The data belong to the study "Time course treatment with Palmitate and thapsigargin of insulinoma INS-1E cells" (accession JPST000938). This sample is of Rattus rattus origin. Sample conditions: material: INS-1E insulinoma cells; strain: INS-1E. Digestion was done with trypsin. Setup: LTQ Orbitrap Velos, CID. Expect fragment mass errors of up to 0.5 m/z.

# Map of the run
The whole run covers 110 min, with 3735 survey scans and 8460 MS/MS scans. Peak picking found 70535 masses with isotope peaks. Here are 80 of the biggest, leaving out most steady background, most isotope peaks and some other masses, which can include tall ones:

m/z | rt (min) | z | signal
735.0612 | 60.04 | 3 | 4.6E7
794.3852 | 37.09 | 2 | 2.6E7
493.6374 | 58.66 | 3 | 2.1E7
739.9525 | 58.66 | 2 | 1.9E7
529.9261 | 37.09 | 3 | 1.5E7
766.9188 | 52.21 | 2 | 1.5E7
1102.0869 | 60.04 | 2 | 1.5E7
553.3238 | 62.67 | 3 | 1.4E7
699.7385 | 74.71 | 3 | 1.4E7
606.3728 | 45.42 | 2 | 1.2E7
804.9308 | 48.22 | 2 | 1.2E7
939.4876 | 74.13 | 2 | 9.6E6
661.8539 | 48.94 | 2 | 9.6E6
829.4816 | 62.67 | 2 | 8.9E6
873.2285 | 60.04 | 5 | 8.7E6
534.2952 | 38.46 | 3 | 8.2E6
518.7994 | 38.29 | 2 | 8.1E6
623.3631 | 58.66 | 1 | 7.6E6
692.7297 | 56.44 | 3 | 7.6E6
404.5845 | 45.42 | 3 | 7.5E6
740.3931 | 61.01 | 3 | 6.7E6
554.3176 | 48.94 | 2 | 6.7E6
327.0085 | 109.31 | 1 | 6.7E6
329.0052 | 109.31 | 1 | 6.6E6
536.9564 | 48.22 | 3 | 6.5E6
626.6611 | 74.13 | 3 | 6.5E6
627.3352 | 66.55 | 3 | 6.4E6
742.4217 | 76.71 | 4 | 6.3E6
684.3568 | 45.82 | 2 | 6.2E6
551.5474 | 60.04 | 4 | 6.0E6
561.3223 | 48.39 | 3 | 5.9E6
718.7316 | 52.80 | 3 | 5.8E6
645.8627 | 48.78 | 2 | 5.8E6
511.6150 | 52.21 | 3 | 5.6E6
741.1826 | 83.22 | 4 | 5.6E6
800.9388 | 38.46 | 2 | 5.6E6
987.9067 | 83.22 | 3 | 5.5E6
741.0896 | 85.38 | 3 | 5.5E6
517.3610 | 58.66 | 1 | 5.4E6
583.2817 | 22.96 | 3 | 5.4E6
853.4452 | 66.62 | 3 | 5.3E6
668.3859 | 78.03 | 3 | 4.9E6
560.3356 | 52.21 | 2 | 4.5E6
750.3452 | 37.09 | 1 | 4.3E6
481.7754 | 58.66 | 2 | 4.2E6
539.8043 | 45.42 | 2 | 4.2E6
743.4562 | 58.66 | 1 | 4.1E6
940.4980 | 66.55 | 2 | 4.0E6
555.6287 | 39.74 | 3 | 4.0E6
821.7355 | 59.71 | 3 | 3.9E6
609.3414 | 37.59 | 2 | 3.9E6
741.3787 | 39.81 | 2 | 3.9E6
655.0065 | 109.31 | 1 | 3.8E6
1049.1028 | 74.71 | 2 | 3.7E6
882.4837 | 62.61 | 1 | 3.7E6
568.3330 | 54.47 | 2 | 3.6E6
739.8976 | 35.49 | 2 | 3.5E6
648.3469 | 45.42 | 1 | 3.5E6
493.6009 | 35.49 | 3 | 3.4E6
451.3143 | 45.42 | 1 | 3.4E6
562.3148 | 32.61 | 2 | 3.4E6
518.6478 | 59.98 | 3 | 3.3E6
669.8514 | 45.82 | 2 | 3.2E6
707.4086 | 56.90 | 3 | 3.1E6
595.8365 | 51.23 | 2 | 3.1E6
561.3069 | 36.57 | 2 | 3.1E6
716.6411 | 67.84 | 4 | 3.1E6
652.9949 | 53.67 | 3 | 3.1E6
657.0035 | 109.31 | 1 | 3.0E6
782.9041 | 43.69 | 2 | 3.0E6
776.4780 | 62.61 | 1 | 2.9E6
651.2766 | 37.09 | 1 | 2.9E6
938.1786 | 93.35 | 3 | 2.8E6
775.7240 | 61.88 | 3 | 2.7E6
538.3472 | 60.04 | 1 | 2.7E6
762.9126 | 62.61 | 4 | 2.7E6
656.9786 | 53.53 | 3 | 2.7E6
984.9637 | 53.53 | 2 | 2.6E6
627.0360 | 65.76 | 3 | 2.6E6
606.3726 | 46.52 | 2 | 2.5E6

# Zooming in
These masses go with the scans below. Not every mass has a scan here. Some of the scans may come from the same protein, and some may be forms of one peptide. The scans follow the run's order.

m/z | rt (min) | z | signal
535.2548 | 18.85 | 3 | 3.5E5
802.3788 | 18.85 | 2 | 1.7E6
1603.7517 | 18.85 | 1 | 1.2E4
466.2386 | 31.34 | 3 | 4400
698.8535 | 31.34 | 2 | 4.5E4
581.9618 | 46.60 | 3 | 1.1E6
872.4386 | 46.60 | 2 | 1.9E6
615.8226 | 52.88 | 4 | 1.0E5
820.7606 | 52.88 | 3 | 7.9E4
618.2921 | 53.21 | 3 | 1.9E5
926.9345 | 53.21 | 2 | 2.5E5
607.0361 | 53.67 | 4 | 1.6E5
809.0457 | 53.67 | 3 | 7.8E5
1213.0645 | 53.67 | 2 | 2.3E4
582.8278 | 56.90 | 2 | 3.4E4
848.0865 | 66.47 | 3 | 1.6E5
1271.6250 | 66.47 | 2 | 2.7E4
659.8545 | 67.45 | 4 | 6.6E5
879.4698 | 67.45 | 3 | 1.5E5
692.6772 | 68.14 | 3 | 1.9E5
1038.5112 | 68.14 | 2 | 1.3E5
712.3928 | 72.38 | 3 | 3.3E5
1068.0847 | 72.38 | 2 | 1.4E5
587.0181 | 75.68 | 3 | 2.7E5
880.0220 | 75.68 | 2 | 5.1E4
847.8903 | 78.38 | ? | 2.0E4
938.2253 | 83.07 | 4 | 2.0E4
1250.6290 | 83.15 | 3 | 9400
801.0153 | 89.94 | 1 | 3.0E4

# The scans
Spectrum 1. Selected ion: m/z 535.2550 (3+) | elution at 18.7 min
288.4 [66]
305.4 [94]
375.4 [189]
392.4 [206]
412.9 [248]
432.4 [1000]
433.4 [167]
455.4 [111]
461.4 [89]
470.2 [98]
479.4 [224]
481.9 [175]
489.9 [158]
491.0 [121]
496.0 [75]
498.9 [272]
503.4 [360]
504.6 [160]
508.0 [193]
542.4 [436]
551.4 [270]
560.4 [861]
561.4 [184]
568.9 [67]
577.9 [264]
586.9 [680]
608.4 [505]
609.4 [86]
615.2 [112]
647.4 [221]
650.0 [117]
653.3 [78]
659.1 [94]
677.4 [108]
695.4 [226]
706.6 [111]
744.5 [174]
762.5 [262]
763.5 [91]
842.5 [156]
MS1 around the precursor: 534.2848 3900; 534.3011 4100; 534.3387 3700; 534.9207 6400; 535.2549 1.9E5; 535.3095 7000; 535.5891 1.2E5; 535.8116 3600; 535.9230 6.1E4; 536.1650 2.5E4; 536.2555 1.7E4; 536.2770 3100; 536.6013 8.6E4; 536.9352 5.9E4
Assigned peaks:
- y2 +IR, 288.4
- y3 +S, 375.4
- y4 +G, 432.4
- y5 +A, 503.4
- y6 +G, 560.4
- y7 +S, 647.4
- y8 +D, 762.5
- y9 2+ +M[Oxidation], 455.4
- y10 2+ +S, 498.9
- b1 +[iTRAQ8plex]-S, 392.4
- b2 +S, 479.4
- b3 +E, 608.4
- b4 +S, 695.4
- b5 +M[Oxidation], 842.5
- b8 2+ +DSG, 551.4
- b9 2+ +A, 586.9
- b11 2+ +GS, 659.1
- y8-H2O, 744.5
- b4-H2O, 677.4
- b8-H2O 2+, 542.4
- b9-H2O 2+, 577.9
- b11-H2O 2+, 650.0
- b12-H2O 2+, 706.6
- y4 isotope, 433.4
- y6 isotope, 561.4
- b3 isotope, 609.4
- y8 isotope, 763.5
Assignment: [iTRAQ8plex]-SSESM[Oxidation]DSGAGSIR [near certain]
Source protein: ATPase inhibitor, mitochondrial (Atp5if1, Q03344, Rattus norvegicus)

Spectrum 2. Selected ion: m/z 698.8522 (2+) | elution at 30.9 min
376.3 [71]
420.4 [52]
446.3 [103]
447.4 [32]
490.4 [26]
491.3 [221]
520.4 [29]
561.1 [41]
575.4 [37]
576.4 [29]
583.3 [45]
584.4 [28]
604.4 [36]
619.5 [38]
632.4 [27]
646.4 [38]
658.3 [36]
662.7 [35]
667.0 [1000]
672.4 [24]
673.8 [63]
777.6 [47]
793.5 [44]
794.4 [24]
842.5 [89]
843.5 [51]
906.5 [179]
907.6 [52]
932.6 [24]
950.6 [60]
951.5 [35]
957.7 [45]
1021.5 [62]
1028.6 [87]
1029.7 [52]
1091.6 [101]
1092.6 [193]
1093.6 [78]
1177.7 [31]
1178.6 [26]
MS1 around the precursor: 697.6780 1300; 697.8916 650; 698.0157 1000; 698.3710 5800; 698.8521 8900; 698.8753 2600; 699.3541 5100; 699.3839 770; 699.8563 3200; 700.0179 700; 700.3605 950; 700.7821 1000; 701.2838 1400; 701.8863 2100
Assigned peaks:
- y7, 793.5
- y8 +L, 906.5
- y9 +D, 1021.5
- b1 +[iTRAQ8plex]-A, 376.3
- b2 +D, 491.3
- b3 +L, 604.4
- b8, 1093.6
- y7 isotope, 794.4
- y8 isotope, 907.6
Assignment: [iTRAQ8plex]-ADLSAM[Oxidation]SPER [very likely]
Source protein: Serpin family B member 9 (Serpinb9, A0A8I6A0T8, Rattus norvegicus)

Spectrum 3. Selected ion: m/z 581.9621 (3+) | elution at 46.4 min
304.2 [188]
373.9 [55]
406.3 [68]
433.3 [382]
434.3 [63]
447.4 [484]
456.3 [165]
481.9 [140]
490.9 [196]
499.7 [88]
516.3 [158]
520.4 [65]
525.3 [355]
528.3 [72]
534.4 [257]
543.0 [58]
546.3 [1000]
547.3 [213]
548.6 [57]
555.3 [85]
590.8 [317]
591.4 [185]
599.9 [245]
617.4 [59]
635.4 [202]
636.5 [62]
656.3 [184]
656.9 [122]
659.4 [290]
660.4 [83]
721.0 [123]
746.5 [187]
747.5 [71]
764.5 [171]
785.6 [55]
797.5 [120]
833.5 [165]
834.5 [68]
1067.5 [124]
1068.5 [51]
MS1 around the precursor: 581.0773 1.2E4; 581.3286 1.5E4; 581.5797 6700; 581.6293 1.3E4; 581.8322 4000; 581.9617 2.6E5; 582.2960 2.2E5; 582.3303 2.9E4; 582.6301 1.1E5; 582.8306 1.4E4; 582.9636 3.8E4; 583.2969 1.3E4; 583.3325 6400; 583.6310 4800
Assigned peaks:
- y2 +ER, 304.2
- y3 +E, 433.3
- y4 +L, 546.3
- y5 +I, 659.4
- y6 +S, 746.5
- y6 2+, 373.9
- y7 +S, 833.5
- y9 2+ +EM[Oxidation], 555.3
- y10 2+ +A, 590.8
- b1 +[iTRAQ8plex]-T, 406.3
- b4 +GTA, 635.4
- b5 +E, 764.5
- b6 2+ +M[Oxidation], 456.3
- b7 2+ +S, 499.7
- b9 2+ +SI, 599.9
- b10 2+ +L, 656.3
- b11 2+ +E, 721.0
- b12 2+ +E, 785.6
- y4-H2O, 528.3
- y8-H2O 2+, 481.9
- b4-H2O, 617.4
- b6-H2O 2+, 447.4
- b8-H2O, 1067.5
- b8-H2O 2+, 534.4
- y8 2+ or b7-H2O 2+, 490.9
- y3 isotope, 434.3
- y4 isotope, 547.3
- b4 isotope, 636.5
- y5 isotope, 660.4
- y6 isotope, 747.5
- y7 isotope, 834.5
- b8-H2O isotope, 1068.5
Assignment: [iTRAQ8plex]-TGTAEM[Oxidation]SSILEER [near certain]
Source protein: ATP synthase F(1) complex subunit alpha, mitochondrial (Atp5f1a, P15999, Rattus norvegicus)

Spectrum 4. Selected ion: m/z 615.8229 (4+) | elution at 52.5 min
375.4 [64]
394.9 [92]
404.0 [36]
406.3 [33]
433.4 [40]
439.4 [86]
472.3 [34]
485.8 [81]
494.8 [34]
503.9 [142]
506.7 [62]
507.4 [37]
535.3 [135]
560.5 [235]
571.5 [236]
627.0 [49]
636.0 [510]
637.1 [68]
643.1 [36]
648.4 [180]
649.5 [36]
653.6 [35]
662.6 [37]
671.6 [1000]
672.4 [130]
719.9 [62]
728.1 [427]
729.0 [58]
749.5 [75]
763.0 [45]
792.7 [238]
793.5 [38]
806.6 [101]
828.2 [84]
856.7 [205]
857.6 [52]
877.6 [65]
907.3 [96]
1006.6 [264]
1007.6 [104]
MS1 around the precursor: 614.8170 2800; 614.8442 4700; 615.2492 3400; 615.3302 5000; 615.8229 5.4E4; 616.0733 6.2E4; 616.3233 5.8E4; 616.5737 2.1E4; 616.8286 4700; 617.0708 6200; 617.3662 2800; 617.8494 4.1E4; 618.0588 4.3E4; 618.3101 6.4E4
Assigned peaks:
- y4 2+, 433.4
- y7 2+ +EEM[Oxidation], 636.0
- y8 2+ +A, 671.6
- y9 2+ +I, 728.1
- y9 3+, 485.8
- y10 2+ +E, 792.7
- y11 2+ +A, 828.2
- y12 2+ +G, 856.7
- y13 2+ +T, 907.3
- b1 +[iTRAQ8plex]-T, 406.3
- b2 +E, 535.3
- b3 +I, 648.4
- b4 +T, 749.5
- b5 +G, 806.6
- b6 +A, 877.6
- b6 2+, 439.4
- b7 +E, 1006.6
- b7 2+, 503.9
- b8 2+ +I, 560.5
- y6 2+ or y12 3+, 571.5
- b3 isotope, 649.5
- b7 isotope, 1007.6
Assignment: [iTRAQ8plex]-TEITGAEIAEEM[Oxidation]EK[iTRAQ8plex]ER [near certain]
Source protein: Arf-GAP with SH3 domain, ANK repeat and PH domain-containing protein 1 (Asap1, Q1AAU6, Rattus norvegicus)

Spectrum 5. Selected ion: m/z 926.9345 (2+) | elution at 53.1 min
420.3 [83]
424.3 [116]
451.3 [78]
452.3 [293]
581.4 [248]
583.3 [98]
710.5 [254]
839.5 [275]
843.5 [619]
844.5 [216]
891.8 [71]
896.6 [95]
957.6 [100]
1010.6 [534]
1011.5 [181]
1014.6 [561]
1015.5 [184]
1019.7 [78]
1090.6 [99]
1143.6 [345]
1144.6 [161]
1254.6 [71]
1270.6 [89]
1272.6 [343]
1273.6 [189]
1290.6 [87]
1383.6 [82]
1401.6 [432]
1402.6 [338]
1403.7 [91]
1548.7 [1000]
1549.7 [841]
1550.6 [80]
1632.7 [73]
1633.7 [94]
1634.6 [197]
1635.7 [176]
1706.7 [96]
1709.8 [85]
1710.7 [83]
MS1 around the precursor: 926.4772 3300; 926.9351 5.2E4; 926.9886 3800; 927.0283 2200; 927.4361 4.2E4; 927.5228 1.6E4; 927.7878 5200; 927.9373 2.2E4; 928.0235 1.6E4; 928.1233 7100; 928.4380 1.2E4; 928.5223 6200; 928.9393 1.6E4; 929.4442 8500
Assigned peaks:
- y4, 420.3
- y5 +Y, 583.3
- y7 +PY, 843.5
- y8 +N, 957.6
- y9 +G, 1014.6
- y10 +E, 1143.6
- y11 +E, 1272.6
- y12 +E, 1401.6
- b1 +[iTRAQ8plex]-F, 452.3
- b2 +E, 581.4
- b3 +E, 710.5
- b4 +E, 839.5
- b5 +G, 896.6
- b6 +N, 1010.6
- b8 +PY, 1270.6
- y11-H2O, 1254.6
- y12-H2O, 1383.6
- b7-NH3, 1090.6
- a1, 424.3
- y7 isotope, 844.5
- b6 isotope, 1011.5
- y9 isotope, 1015.5
- y10 isotope, 1144.6
- y11 isotope, 1273.6
- y12 isotope, 1402.6
Assignment: [iTRAQ8plex]-FEEEGNPYYSSAR [near certain]
Source protein: Methylcrotonoyl-CoA carboxylase beta chain, mitochondrial (Mccc2, Q5XIT9, Rattus norvegicus)

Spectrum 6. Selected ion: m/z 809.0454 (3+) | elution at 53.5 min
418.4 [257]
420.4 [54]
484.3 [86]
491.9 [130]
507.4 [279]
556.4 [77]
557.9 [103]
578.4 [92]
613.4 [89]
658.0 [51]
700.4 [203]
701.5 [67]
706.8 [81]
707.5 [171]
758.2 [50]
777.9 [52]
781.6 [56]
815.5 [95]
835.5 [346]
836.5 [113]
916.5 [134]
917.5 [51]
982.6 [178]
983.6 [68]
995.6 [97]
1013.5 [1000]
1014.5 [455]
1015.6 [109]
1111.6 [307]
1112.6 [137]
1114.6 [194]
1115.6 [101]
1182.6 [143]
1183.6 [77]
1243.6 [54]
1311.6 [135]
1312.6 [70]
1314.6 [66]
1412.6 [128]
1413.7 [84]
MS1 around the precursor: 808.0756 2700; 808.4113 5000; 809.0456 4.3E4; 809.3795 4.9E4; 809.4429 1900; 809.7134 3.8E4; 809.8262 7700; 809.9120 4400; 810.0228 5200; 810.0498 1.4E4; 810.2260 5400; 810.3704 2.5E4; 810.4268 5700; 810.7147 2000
Assigned peaks:
- y4, 484.3
- y5 +E, 613.4
- y6 +S, 700.4
- y7 +D, 815.5
- y8 +T, 916.5
- y9 +P, 1013.5
- y9 2+, 507.4
- y10 +T, 1114.6
- y10 2+, 557.9
- y11 +E, 1243.6
- y12 +A, 1314.6
- y12 2+, 658.0
- b1 +[iTRAQ8plex]-I, 418.4
- b2 +C[Carbamidomethyl], 578.4
- b3 +E, 707.5
- b4 +Q, 835.5
- b5 +F, 982.6
- b5 2+, 491.9
- b6 +E, 1111.6
- b6 2+, 556.4
- b7 +A, 1182.6
- b8 +E, 1311.6
- b9 +T, 1412.6
- b9 2+, 706.8
- y17-H2O 2+ or y9-H2O, 995.6
- y6 isotope, 701.5
- b4 isotope, 836.5
- y8 isotope, 917.5
- b5 isotope, 983.6
- y9 isotope, 1014.5
- b6 isotope, 1112.6
- y10 isotope, 1115.6
- b7 isotope, 1183.6
- b8 isotope, 1312.6
- b9 isotope, 1413.7
Assignment: [iTRAQ8plex]-IC[Carbamidomethyl]EQFEAETPTDSEATHR [near certain]
Source protein: Peroxisomal biogenesis factor 19 (Pex19, Q9QYU1, Rattus norvegicus)

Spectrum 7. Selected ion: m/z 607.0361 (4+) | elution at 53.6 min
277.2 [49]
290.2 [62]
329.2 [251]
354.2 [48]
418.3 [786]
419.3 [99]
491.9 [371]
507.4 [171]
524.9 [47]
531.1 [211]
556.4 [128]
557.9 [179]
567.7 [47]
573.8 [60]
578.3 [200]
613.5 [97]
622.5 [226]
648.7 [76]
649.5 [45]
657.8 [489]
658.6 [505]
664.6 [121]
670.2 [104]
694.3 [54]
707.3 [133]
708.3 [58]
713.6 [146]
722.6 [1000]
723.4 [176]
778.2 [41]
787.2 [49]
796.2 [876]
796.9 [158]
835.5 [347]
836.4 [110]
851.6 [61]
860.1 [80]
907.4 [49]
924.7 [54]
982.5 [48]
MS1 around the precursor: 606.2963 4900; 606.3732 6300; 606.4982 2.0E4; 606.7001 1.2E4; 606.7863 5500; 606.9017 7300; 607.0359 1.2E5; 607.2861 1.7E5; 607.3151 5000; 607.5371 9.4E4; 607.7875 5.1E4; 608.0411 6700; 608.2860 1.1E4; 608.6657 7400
Same neutral mass as scan 6, at another charge and at about the same time. Recurring here: that scan's b3, b4, b5, b5 2+, b6 2+, y9 2+, y10 2+ and y12 2+.
Assigned peaks:
- y9 2+, 507.4
- y10 2+ +T, 557.9
- y11 2+ +E, 622.5
- y12 2+ +A, 657.8
- y13 2+ +E, 722.6
- y14 2+ +F, 796.2
- y14 3+, 531.1
- y15 2+ +Q, 860.1
- y16 2+ +E, 924.7
- y17 3+ +C[Carbamidomethyl], 670.2
- b1 +[iTRAQ8plex]-I, 418.3
- b2 +C[Carbamidomethyl], 578.3
- b3 +E, 707.3
- b3 2+, 354.2
- b4 +Q, 835.5
- b5 +F, 982.5
- b5 2+, 491.9
- b6 2+ +E, 556.4
- y11-H2O 2+ or y5, 613.5
- b1 isotope, 419.3
- b3 isotope, 708.3
- b4 isotope, 836.4
Assignment: [iTRAQ8plex]-IC[Carbamidomethyl]EQFEAETPTDSEATHR [near certain]
Source protein: Peroxisomal biogenesis factor 19 (Pex19, Q9QYU1, Rattus norvegicus)

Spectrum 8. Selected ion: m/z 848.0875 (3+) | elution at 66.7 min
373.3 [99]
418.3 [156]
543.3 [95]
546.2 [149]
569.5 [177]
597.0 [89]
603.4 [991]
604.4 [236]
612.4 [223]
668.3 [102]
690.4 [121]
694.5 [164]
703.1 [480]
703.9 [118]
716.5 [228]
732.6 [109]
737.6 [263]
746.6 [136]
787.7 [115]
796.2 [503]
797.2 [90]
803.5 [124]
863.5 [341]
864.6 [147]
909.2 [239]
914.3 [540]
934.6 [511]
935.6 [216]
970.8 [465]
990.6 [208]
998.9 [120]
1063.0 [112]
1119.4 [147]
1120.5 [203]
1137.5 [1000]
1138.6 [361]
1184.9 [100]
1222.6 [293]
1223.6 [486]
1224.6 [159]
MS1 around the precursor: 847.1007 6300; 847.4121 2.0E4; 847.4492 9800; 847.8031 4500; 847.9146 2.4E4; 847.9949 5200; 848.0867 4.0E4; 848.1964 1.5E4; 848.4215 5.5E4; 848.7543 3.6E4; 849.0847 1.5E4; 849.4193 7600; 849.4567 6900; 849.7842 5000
Assigned peaks:
- y3 +NER, 418.3
- y4 +Q, 546.2
- y5 +G, 603.4
- y6 +L, 716.5
- y7 +F, 863.5
- y8 +A, 934.6
- b6, 990.6
- b7 +F, 1137.5
- b7 2+, 569.5
- b14 2+, 914.3
- b15 2+ +L, 970.8
- b17 2+ +GQ, 1063.0
- b19 2+ +NE, 1184.9
- y13-H2O 2+, 694.5
- b11-H2O 2+, 746.6
- b12-H2O 2+, 796.2
- b10-H2O 2+ or y13 2+, 703.1
- y7 isotope, 864.6
- y8 isotope, 935.6
- b7 isotope, 1138.6
Assignment: [iTRAQ8plex]-AEQENNFPTSSVAFLGQNER [near certain]
Source protein: E3 ubiquitin-protein ligase UBR5 (Ubr5, Q62671, Rattus norvegicus)

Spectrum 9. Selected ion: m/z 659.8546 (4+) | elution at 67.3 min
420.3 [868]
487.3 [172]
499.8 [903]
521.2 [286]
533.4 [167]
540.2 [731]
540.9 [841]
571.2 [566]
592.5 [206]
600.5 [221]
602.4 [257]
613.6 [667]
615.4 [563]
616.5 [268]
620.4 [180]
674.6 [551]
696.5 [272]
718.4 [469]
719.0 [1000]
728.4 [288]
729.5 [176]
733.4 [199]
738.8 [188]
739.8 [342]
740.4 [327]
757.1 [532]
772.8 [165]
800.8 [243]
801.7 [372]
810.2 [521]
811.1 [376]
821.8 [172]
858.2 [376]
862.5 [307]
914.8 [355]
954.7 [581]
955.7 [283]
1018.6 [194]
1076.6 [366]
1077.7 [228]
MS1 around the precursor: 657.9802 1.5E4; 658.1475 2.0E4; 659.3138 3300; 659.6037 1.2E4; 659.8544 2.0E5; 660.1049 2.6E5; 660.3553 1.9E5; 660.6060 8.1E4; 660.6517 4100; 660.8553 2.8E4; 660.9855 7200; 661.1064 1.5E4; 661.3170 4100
Assigned peaks:
- y8, 1018.6
- y12 3+, 521.2
- b1 +[iTRAQ8plex]-D, 420.3
- b2 +L, 533.4
- b3 +S, 620.4
- b4 +L, 733.4
- b5 +E, 862.5
- b7 +VD, 1076.6
- b9 2+ +RD, 674.6
- b11 2+ +RD, 810.2
- b16 3+, 738.8
- b18 3+ +TM[Oxidation], 821.8
- b3-H2O, 602.4
- a3 or y14 3+, 592.5
- b17 3+ or y12-NH3 2+, 772.8
- b7 isotope, 1077.7
Assignment: [iTRAQ8plex]-DLSLEVDRDRDLLIQQTM[Oxidation]R [near certain]
Source protein: E3 ubiquitin-protein ligase UBR5 (Ubr5, Q62671, Rattus norvegicus)

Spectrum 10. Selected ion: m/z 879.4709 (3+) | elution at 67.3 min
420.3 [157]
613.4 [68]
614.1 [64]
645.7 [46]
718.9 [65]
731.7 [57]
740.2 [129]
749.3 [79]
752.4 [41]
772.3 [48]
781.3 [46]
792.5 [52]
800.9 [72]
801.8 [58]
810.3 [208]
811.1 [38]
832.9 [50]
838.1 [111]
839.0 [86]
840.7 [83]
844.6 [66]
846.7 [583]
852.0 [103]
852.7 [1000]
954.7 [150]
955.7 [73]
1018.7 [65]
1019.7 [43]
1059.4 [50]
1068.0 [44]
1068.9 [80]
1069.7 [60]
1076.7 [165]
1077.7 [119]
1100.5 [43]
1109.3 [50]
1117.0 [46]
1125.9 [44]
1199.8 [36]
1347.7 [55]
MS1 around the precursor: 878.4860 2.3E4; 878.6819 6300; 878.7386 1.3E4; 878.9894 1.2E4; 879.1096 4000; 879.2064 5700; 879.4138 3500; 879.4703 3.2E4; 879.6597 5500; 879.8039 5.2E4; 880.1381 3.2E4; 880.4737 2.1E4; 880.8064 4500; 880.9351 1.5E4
The same neutral mass as scan 9, in a different charge state and at about the same time. The peaks in common include scan 9's b1, b7, b11 2+ and y8.
Assigned peaks:
- y6, 792.5
- y8 +LL, 1018.7
- y10 2+ +RD, 645.7
- y12 2+ +RD, 781.3
- y18 2+, 1109.3
- b1 +[iTRAQ8plex]-D, 420.3
- b7, 1076.7
- b9 +RD, 1347.7
- b10 2+ +R, 752.4
- b11 2+ +D, 810.3
- b5-H2O, 844.6
- y8 isotope, 1019.7
- b7 isotope, 1077.7
Assignment: [iTRAQ8plex]-DLSLEVDRDRDLLIQQTM[Oxidation]R [very likely]
Source protein: E3 ubiquitin-protein ligase UBR5 (Ubr5, Q62671, Rattus norvegicus)

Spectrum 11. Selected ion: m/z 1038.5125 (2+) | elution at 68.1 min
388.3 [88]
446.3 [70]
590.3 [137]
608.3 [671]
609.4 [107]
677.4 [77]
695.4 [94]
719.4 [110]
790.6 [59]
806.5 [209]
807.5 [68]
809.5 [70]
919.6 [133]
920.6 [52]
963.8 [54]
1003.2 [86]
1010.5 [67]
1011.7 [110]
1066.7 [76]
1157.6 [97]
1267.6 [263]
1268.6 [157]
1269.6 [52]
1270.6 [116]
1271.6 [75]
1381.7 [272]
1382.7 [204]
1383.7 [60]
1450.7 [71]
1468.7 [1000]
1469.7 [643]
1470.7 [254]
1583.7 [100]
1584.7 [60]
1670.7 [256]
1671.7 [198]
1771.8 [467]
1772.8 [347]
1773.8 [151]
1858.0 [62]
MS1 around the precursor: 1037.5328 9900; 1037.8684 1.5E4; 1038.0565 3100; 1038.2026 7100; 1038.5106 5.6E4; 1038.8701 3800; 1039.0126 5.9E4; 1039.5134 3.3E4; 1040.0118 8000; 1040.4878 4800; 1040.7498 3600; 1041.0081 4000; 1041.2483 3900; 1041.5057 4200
Assigned peaks:
- y4, 446.3
- y7 +GSE, 719.4
- y8 +S, 806.5
- y9 +L, 919.6
- y10 +F, 1066.7
- y12 +PW[Dioxidation], 1381.7
- y13 +S, 1468.7
- y14 +D, 1583.7
- y15 +S, 1670.7
- b3 +[iTRAQ8plex]-TSD, 608.3
- b4 +S, 695.4
- b6 +PW[Dioxidation], 1010.5
- b7 +F, 1157.6
- b8 +L, 1270.6
- y11-NH3, 1267.6
- y13-H2O, 1450.7
- b3-H2O, 590.3
- b4-H2O, 677.4
- b3 isotope, 609.4
- y8 isotope, 807.5
- y9 isotope, 920.6
- y11-NH3 isotope, 1268.6
- b8 isotope, 1271.6
- y12 isotope, 1382.7
- y13 isotope, 1469.7
- y14 isotope, 1584.7
- y15 isotope, 1671.7
Assignment: [iTRAQ8plex]-TSDSPW[Dioxidation]FLSGSETLGR [very likely]
Source protein: E3 ubiquitin-protein ligase UBR5 (Ubr5, Q62671, Rattus norvegicus)

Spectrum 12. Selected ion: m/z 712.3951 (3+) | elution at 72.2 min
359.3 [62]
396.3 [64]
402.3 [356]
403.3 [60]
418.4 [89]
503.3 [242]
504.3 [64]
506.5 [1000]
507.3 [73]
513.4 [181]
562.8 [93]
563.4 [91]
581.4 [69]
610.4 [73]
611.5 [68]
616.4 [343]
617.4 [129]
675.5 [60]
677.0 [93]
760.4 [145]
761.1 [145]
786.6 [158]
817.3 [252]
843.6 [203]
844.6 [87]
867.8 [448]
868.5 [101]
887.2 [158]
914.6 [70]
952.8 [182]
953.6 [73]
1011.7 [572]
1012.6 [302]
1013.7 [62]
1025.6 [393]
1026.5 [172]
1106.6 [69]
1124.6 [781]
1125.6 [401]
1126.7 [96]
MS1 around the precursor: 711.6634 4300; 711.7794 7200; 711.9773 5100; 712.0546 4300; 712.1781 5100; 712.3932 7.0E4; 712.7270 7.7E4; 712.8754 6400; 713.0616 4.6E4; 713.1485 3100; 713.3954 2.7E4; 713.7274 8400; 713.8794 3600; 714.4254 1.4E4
Assigned peaks:
- y4, 402.3
- y5 +T, 503.3
- y6 +I, 616.4
- y8 +GI, 786.6
- y9 +G, 843.6
- y10 +A, 914.6
- y11 +P, 1011.7
- y11 2+, 506.5
- b1 +[iTRAQ8plex]-L, 418.4
- b2 +Y, 581.4
- b6, 1025.6
- b6 2+, 513.4
- b7 +V, 1124.6
- b10 2+ +PAG, 675.5
- b12 2+ +GI, 760.4
- b13 2+ +I, 817.3
- b14 2+ +T, 867.8
- b16 2+ +GI, 952.8
- b2-H2O, 563.4
- b7-H2O, 1106.6
- b15-H2O 2+, 887.2
- a3, 610.4
- y4 isotope, 403.3
- y5 isotope, 504.3
- y6 isotope, 617.4
- y9 isotope, 844.6
- y11 isotope, 1012.6
- b6 isotope, 1026.5
- b7 isotope, 1125.6
Assignment: [iTRAQ8plex]-LYGEEEVPAGGIITGIGR [near certain]
Source protein: Methylcrotonoyl-CoA carboxylase beta chain, mitochondrial (Mccc2, Q5XIT9, Rattus norvegicus)

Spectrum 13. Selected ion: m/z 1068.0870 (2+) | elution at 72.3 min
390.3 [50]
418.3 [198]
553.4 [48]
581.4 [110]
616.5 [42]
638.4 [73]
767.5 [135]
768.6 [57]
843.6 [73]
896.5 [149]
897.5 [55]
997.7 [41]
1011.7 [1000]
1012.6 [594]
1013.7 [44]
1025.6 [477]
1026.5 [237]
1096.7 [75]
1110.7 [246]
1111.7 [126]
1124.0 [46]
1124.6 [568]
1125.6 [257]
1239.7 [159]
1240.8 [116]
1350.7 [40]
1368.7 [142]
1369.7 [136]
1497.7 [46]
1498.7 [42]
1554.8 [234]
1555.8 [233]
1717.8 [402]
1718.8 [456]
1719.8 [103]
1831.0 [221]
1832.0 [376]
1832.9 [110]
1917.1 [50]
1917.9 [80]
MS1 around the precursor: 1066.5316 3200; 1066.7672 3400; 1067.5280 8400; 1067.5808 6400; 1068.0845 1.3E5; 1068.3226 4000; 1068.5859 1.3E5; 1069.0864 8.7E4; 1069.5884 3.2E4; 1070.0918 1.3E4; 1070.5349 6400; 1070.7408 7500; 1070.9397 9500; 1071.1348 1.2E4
Same neutral mass as scan 12, at another charge and at about the same time. Shared peaks include that scan's b1, b2, b6, b7, y6, y9 and y11.
Assigned peaks:
- y6, 616.5
- y9 +GGI, 843.6
- y11 +PA, 1011.7
- y12 +V, 1110.7
- y13 +E, 1239.7
- y14 +E, 1368.7
- y15 +E, 1497.7
- y16 +G, 1554.8
- y17 +Y, 1717.8
- b1 +[iTRAQ8plex]-L, 418.3
- b2 +Y, 581.4
- b3 +G, 638.4
- b4 +E, 767.5
- b5 +E, 896.5
- b6 +E, 1025.6
- b7 +V, 1124.6
- y14-H2O, 1350.7
- a1, 390.3
- a2, 553.4
- a6, 997.7
- a7, 1096.7
- y11 isotope, 1012.6
- b6 isotope, 1026.5
- y12 isotope, 1111.7
- b7 isotope, 1125.6
- y13 isotope, 1240.8
- y14 isotope, 1369.7
- y15 isotope, 1498.7
- y16 isotope, 1555.8
- y17 isotope, 1718.8
Assignment: [iTRAQ8plex]-LYGEEEVPAGGIITGIGR [near certain]
Source protein: Methylcrotonoyl-CoA carboxylase beta chain, mitochondrial (Mccc2, Q5XIT9, Rattus norvegicus)

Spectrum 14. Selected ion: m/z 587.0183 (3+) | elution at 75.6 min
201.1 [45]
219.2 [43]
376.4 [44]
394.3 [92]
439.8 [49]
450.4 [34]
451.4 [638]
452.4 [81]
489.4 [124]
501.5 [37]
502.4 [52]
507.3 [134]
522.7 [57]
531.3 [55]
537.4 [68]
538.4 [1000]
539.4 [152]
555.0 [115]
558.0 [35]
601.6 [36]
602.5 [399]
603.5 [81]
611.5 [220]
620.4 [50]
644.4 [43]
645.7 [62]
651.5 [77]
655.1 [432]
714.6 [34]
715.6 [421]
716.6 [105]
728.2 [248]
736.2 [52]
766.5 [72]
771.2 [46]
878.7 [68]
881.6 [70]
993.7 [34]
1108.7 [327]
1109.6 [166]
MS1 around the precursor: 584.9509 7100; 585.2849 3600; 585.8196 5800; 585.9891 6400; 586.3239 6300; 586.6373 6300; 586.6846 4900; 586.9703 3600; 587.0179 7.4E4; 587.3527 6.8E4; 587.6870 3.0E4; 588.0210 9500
Assigned peaks:
- y1 +K[iTRAQ8plex], 451.4
- y2 +S, 538.4
- y3 +L, 651.5
- y4 +D, 766.5
- y5 +D, 881.6
- y6 2+ +Y, 522.7
- b1 +[iTRAQ8plex]-A, 376.4
- b2 +L, 489.4
- b3 +I, 602.5
- b4 +I, 715.6
- b5 +Y, 878.7
- b5 2+, 439.8
- b6 +D, 993.7
- b7 +D, 1108.7
- b7 2+, 555.0
- b8 2+ +L, 611.5
- b9 2+ +S, 655.1
- y1 isotope, 452.4
- y2 isotope, 539.4
- b3 isotope, 603.5
- b4 isotope, 716.6
- b7 isotope, 1109.6
Assignment: [iTRAQ8plex]-ALIIYDDLSK[iTRAQ8plex] [near certain]
Source protein: ATP synthase F(1) complex subunit alpha, mitochondrial (Atp5f1a, P15999, Rattus norvegicus)

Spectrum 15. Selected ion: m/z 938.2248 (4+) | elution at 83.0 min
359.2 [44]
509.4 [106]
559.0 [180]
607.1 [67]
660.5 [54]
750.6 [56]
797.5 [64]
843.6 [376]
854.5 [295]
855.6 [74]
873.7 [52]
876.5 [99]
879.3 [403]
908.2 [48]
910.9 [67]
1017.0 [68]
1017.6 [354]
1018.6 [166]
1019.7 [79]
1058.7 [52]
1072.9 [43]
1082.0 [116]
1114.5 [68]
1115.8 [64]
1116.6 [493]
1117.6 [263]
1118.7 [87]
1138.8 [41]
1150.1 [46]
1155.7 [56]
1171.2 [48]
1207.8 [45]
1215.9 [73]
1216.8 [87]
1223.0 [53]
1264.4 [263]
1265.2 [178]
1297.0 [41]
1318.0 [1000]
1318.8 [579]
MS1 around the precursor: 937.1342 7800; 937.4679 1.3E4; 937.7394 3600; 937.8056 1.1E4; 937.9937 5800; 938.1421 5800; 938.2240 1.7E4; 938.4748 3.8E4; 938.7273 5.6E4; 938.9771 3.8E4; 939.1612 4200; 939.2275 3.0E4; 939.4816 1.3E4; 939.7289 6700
Assigned peaks:
- y3 +ALR, 359.2
- y12 2+, 660.5
- y25 2+, 1318.0
- y25 3+, 879.3
- b4, 797.5
- b5 +G, 854.5
- b6 +Y, 1017.6
- b6 2+, 509.4
- b7 +V, 1116.6
- b7 2+, 559.0
- b5 isotope, 855.6
- b6 isotope, 1018.6
- b7 isotope, 1117.6
Assignment: [iTRAQ8plex]-SYIEGYVPSQADVAVFEAISGP[Oxidation]PPADLC[Carbamidomethyl]HALR [long shot]; else [iTRAQ8plex]-SYIEGYVPSQADVAVFEAISGPP[Oxidation]PADLC[Carbamidomethyl]HALR [long shot]; else [iTRAQ8plex]-SYIEGYVPSQADVAVFEAISGPPP[Oxidation]ADLC[Carbamidomethyl]HALR [long shot]; else [iTRAQ8plex]-SYIEGYVPSQADVAVFEAISGPPPADLC[Carbamidomethyl]H[Oxidation]ALR [long shot]
Source protein: Elongation factor 1-beta (Eef1b2, A6IPG1, Rattus norvegicus), if the peptide is right

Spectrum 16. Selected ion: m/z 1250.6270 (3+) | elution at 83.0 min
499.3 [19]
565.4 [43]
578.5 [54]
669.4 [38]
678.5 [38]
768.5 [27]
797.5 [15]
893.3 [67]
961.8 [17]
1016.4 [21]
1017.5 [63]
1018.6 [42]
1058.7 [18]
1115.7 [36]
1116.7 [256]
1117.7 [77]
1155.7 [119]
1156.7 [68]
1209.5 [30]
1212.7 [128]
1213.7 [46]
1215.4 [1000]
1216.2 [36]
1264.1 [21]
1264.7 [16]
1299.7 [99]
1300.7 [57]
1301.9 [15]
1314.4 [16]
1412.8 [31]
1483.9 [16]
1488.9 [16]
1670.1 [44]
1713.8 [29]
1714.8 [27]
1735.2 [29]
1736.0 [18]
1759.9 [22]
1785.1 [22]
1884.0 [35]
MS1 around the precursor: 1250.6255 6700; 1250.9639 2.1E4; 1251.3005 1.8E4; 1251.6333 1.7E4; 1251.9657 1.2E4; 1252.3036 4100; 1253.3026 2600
Assigned peaks:
- b4, 797.5
- b6 +GY, 1017.5
- b7 +V, 1116.7
- b9 +PS, 1300.7
- b13, 1713.8
- b14 +A, 1785.1
- b15 +V, 1884.0
- y6-NH3, 768.5
- b6 isotope, 1018.6
- b7 isotope, 1117.7
- b9 isotope, 1301.9
- b13 isotope, 1714.8
Assignment: [iTRAQ8plex]-SYIEGYVPSQADVAVFEAISGPPPADLC[Carbamidomethyl]H[Oxidation]ALR [long shot]; else [iTRAQ8plex]-SYIEGYVPSQADVAVFEAISGP[Oxidation]PPADLC[Carbamidomethyl]HALR [long shot]; else [iTRAQ8plex]-SYIEGYVPSQADVAVFEAISGPP[Oxidation]PADLC[Carbamidomethyl]HALR [long shot]; else [iTRAQ8plex]-SYIEGYVPSQADVAVFEAISGPPP[Oxidation]ADLC[Carbamidomethyl]HALR [long shot]
Source protein: Elongation factor 1-beta (Eef1b2, A6IPG1, Rattus norvegicus), if the peptide is right

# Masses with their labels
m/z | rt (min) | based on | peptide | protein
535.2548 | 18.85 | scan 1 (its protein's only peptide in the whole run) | [iTRAQ8plex]-SSESM[Oxidation]DSGAGSIR | Atp5if1 (rests on one peptide)
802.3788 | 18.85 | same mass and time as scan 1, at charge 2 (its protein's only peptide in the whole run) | [iTRAQ8plex]-SSESM[Oxidation]DSGAGSIR | Atp5if1 (rests on one peptide)
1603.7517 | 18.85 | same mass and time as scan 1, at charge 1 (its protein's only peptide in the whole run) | [iTRAQ8plex]-SSESM[Oxidation]DSGAGSIR | Atp5if1 (rests on one peptide)
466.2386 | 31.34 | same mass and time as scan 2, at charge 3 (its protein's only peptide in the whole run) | [iTRAQ8plex]-ADLSAM[Oxidation]SPER | Serpinb9 (rests on one peptide)
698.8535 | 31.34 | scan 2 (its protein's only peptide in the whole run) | [iTRAQ8plex]-ADLSAM[Oxidation]SPER | Serpinb9 (rests on one peptide)
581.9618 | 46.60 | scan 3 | [iTRAQ8plex]-TGTAEM[Oxidation]SSILEER | Atp5f1a
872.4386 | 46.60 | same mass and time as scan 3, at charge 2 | [iTRAQ8plex]-TGTAEM[Oxidation]SSILEER | Atp5f1a
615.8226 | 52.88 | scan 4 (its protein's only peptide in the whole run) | [iTRAQ8plex]-TEITGAEIAEEM[Oxidation]EK[iTRAQ8plex]ER | Asap1 (rests on one peptide)
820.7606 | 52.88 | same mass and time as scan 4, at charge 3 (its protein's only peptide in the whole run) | [iTRAQ8plex]-TEITGAEIAEEM[Oxidation]EK[iTRAQ8plex]ER | Asap1 (rests on one peptide)
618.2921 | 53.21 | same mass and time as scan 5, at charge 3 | [iTRAQ8plex]-FEEEGNPYYSSAR | Mccc2
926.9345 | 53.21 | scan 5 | [iTRAQ8plex]-FEEEGNPYYSSAR | Mccc2
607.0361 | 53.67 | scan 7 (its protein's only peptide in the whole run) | [iTRAQ8plex]-IC[Carbamidomethyl]EQFEAETPTDSEATHR | Pex19 (rests on one peptide)
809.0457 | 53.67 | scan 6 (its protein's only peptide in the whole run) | [iTRAQ8plex]-IC[Carbamidomethyl]EQFEAETPTDSEATHR | Pex19 (rests on one peptide)
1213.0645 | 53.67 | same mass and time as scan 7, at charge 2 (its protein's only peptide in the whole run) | [iTRAQ8plex]-IC[Carbamidomethyl]EQFEAETPTDSEATHR | Pex19 (rests on one peptide)
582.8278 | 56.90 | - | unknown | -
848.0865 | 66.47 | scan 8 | [iTRAQ8plex]-AEQENNFPTSSVAFLGQNER | Ubr5
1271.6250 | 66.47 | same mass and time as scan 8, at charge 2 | [iTRAQ8plex]-AEQENNFPTSSVAFLGQNER | Ubr5
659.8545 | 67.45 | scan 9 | [iTRAQ8plex]-DLSLEVDRDRDLLIQQTM[Oxidation]R | Ubr5
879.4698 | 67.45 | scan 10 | [iTRAQ8plex]-DLSLEVDRDRDLLIQQTM[Oxidation]R | Ubr5
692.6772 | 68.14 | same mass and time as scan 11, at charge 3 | [iTRAQ8plex]-TSDSPW[Dioxidation]FLSGSETLGR | Ubr5
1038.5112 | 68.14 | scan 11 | [iTRAQ8plex]-TSDSPW[Dioxidation]FLSGSETLGR | Ubr5
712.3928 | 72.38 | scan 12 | [iTRAQ8plex]-LYGEEEVPAGGIITGIGR | Mccc2
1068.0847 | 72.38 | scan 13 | [iTRAQ8plex]-LYGEEEVPAGGIITGIGR | Mccc2
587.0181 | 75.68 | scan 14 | [iTRAQ8plex]-ALIIYDDLSK[iTRAQ8plex] | Atp5f1a
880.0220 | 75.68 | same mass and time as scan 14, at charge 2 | [iTRAQ8plex]-ALIIYDDLSK[iTRAQ8plex] | Atp5f1a
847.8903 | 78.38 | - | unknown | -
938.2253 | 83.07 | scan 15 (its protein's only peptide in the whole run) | [iTRAQ8plex]-SYIEGYVPSQADVAVFEAISGP[Oxidation]PPADLC[Carbamidomethyl]HALR (only a guess) | Eef1b2, if the peptide is right (rests on one peptide)
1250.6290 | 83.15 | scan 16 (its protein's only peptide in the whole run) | [iTRAQ8plex]-SYIEGYVPSQADVAVFEAISGPPPADLC[Carbamidomethyl]H[Oxidation]ALR (only a guess) | Eef1b2, if the peptide is right (rests on one peptide)
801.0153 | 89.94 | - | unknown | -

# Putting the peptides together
- Scans 3 and 14: 2 peptides of ATP synthase F(1) complex subunit alpha, mitochondrial (Atp5f1a, P15999, Rattus norvegicus). These scans cover residues 46-58 and 307-316 of its 553 residues.
- Scans 5, 12 and 13: 2 peptides of Methylcrotonoyl-CoA carboxylase beta chain, mitochondrial (Mccc2, Q5XIT9, Rattus norvegicus). These scans cover residues 108-125 and 513-525 of its 563 residues.
- Scans 8, 9, 10 and 11: 3 peptides of E3 ubiquitin-protein ligase UBR5 (Ubr5, Q62671, Rattus norvegicus). These scans cover residues 97-112, 767-786 and 2229-2247 of its 2788 residues.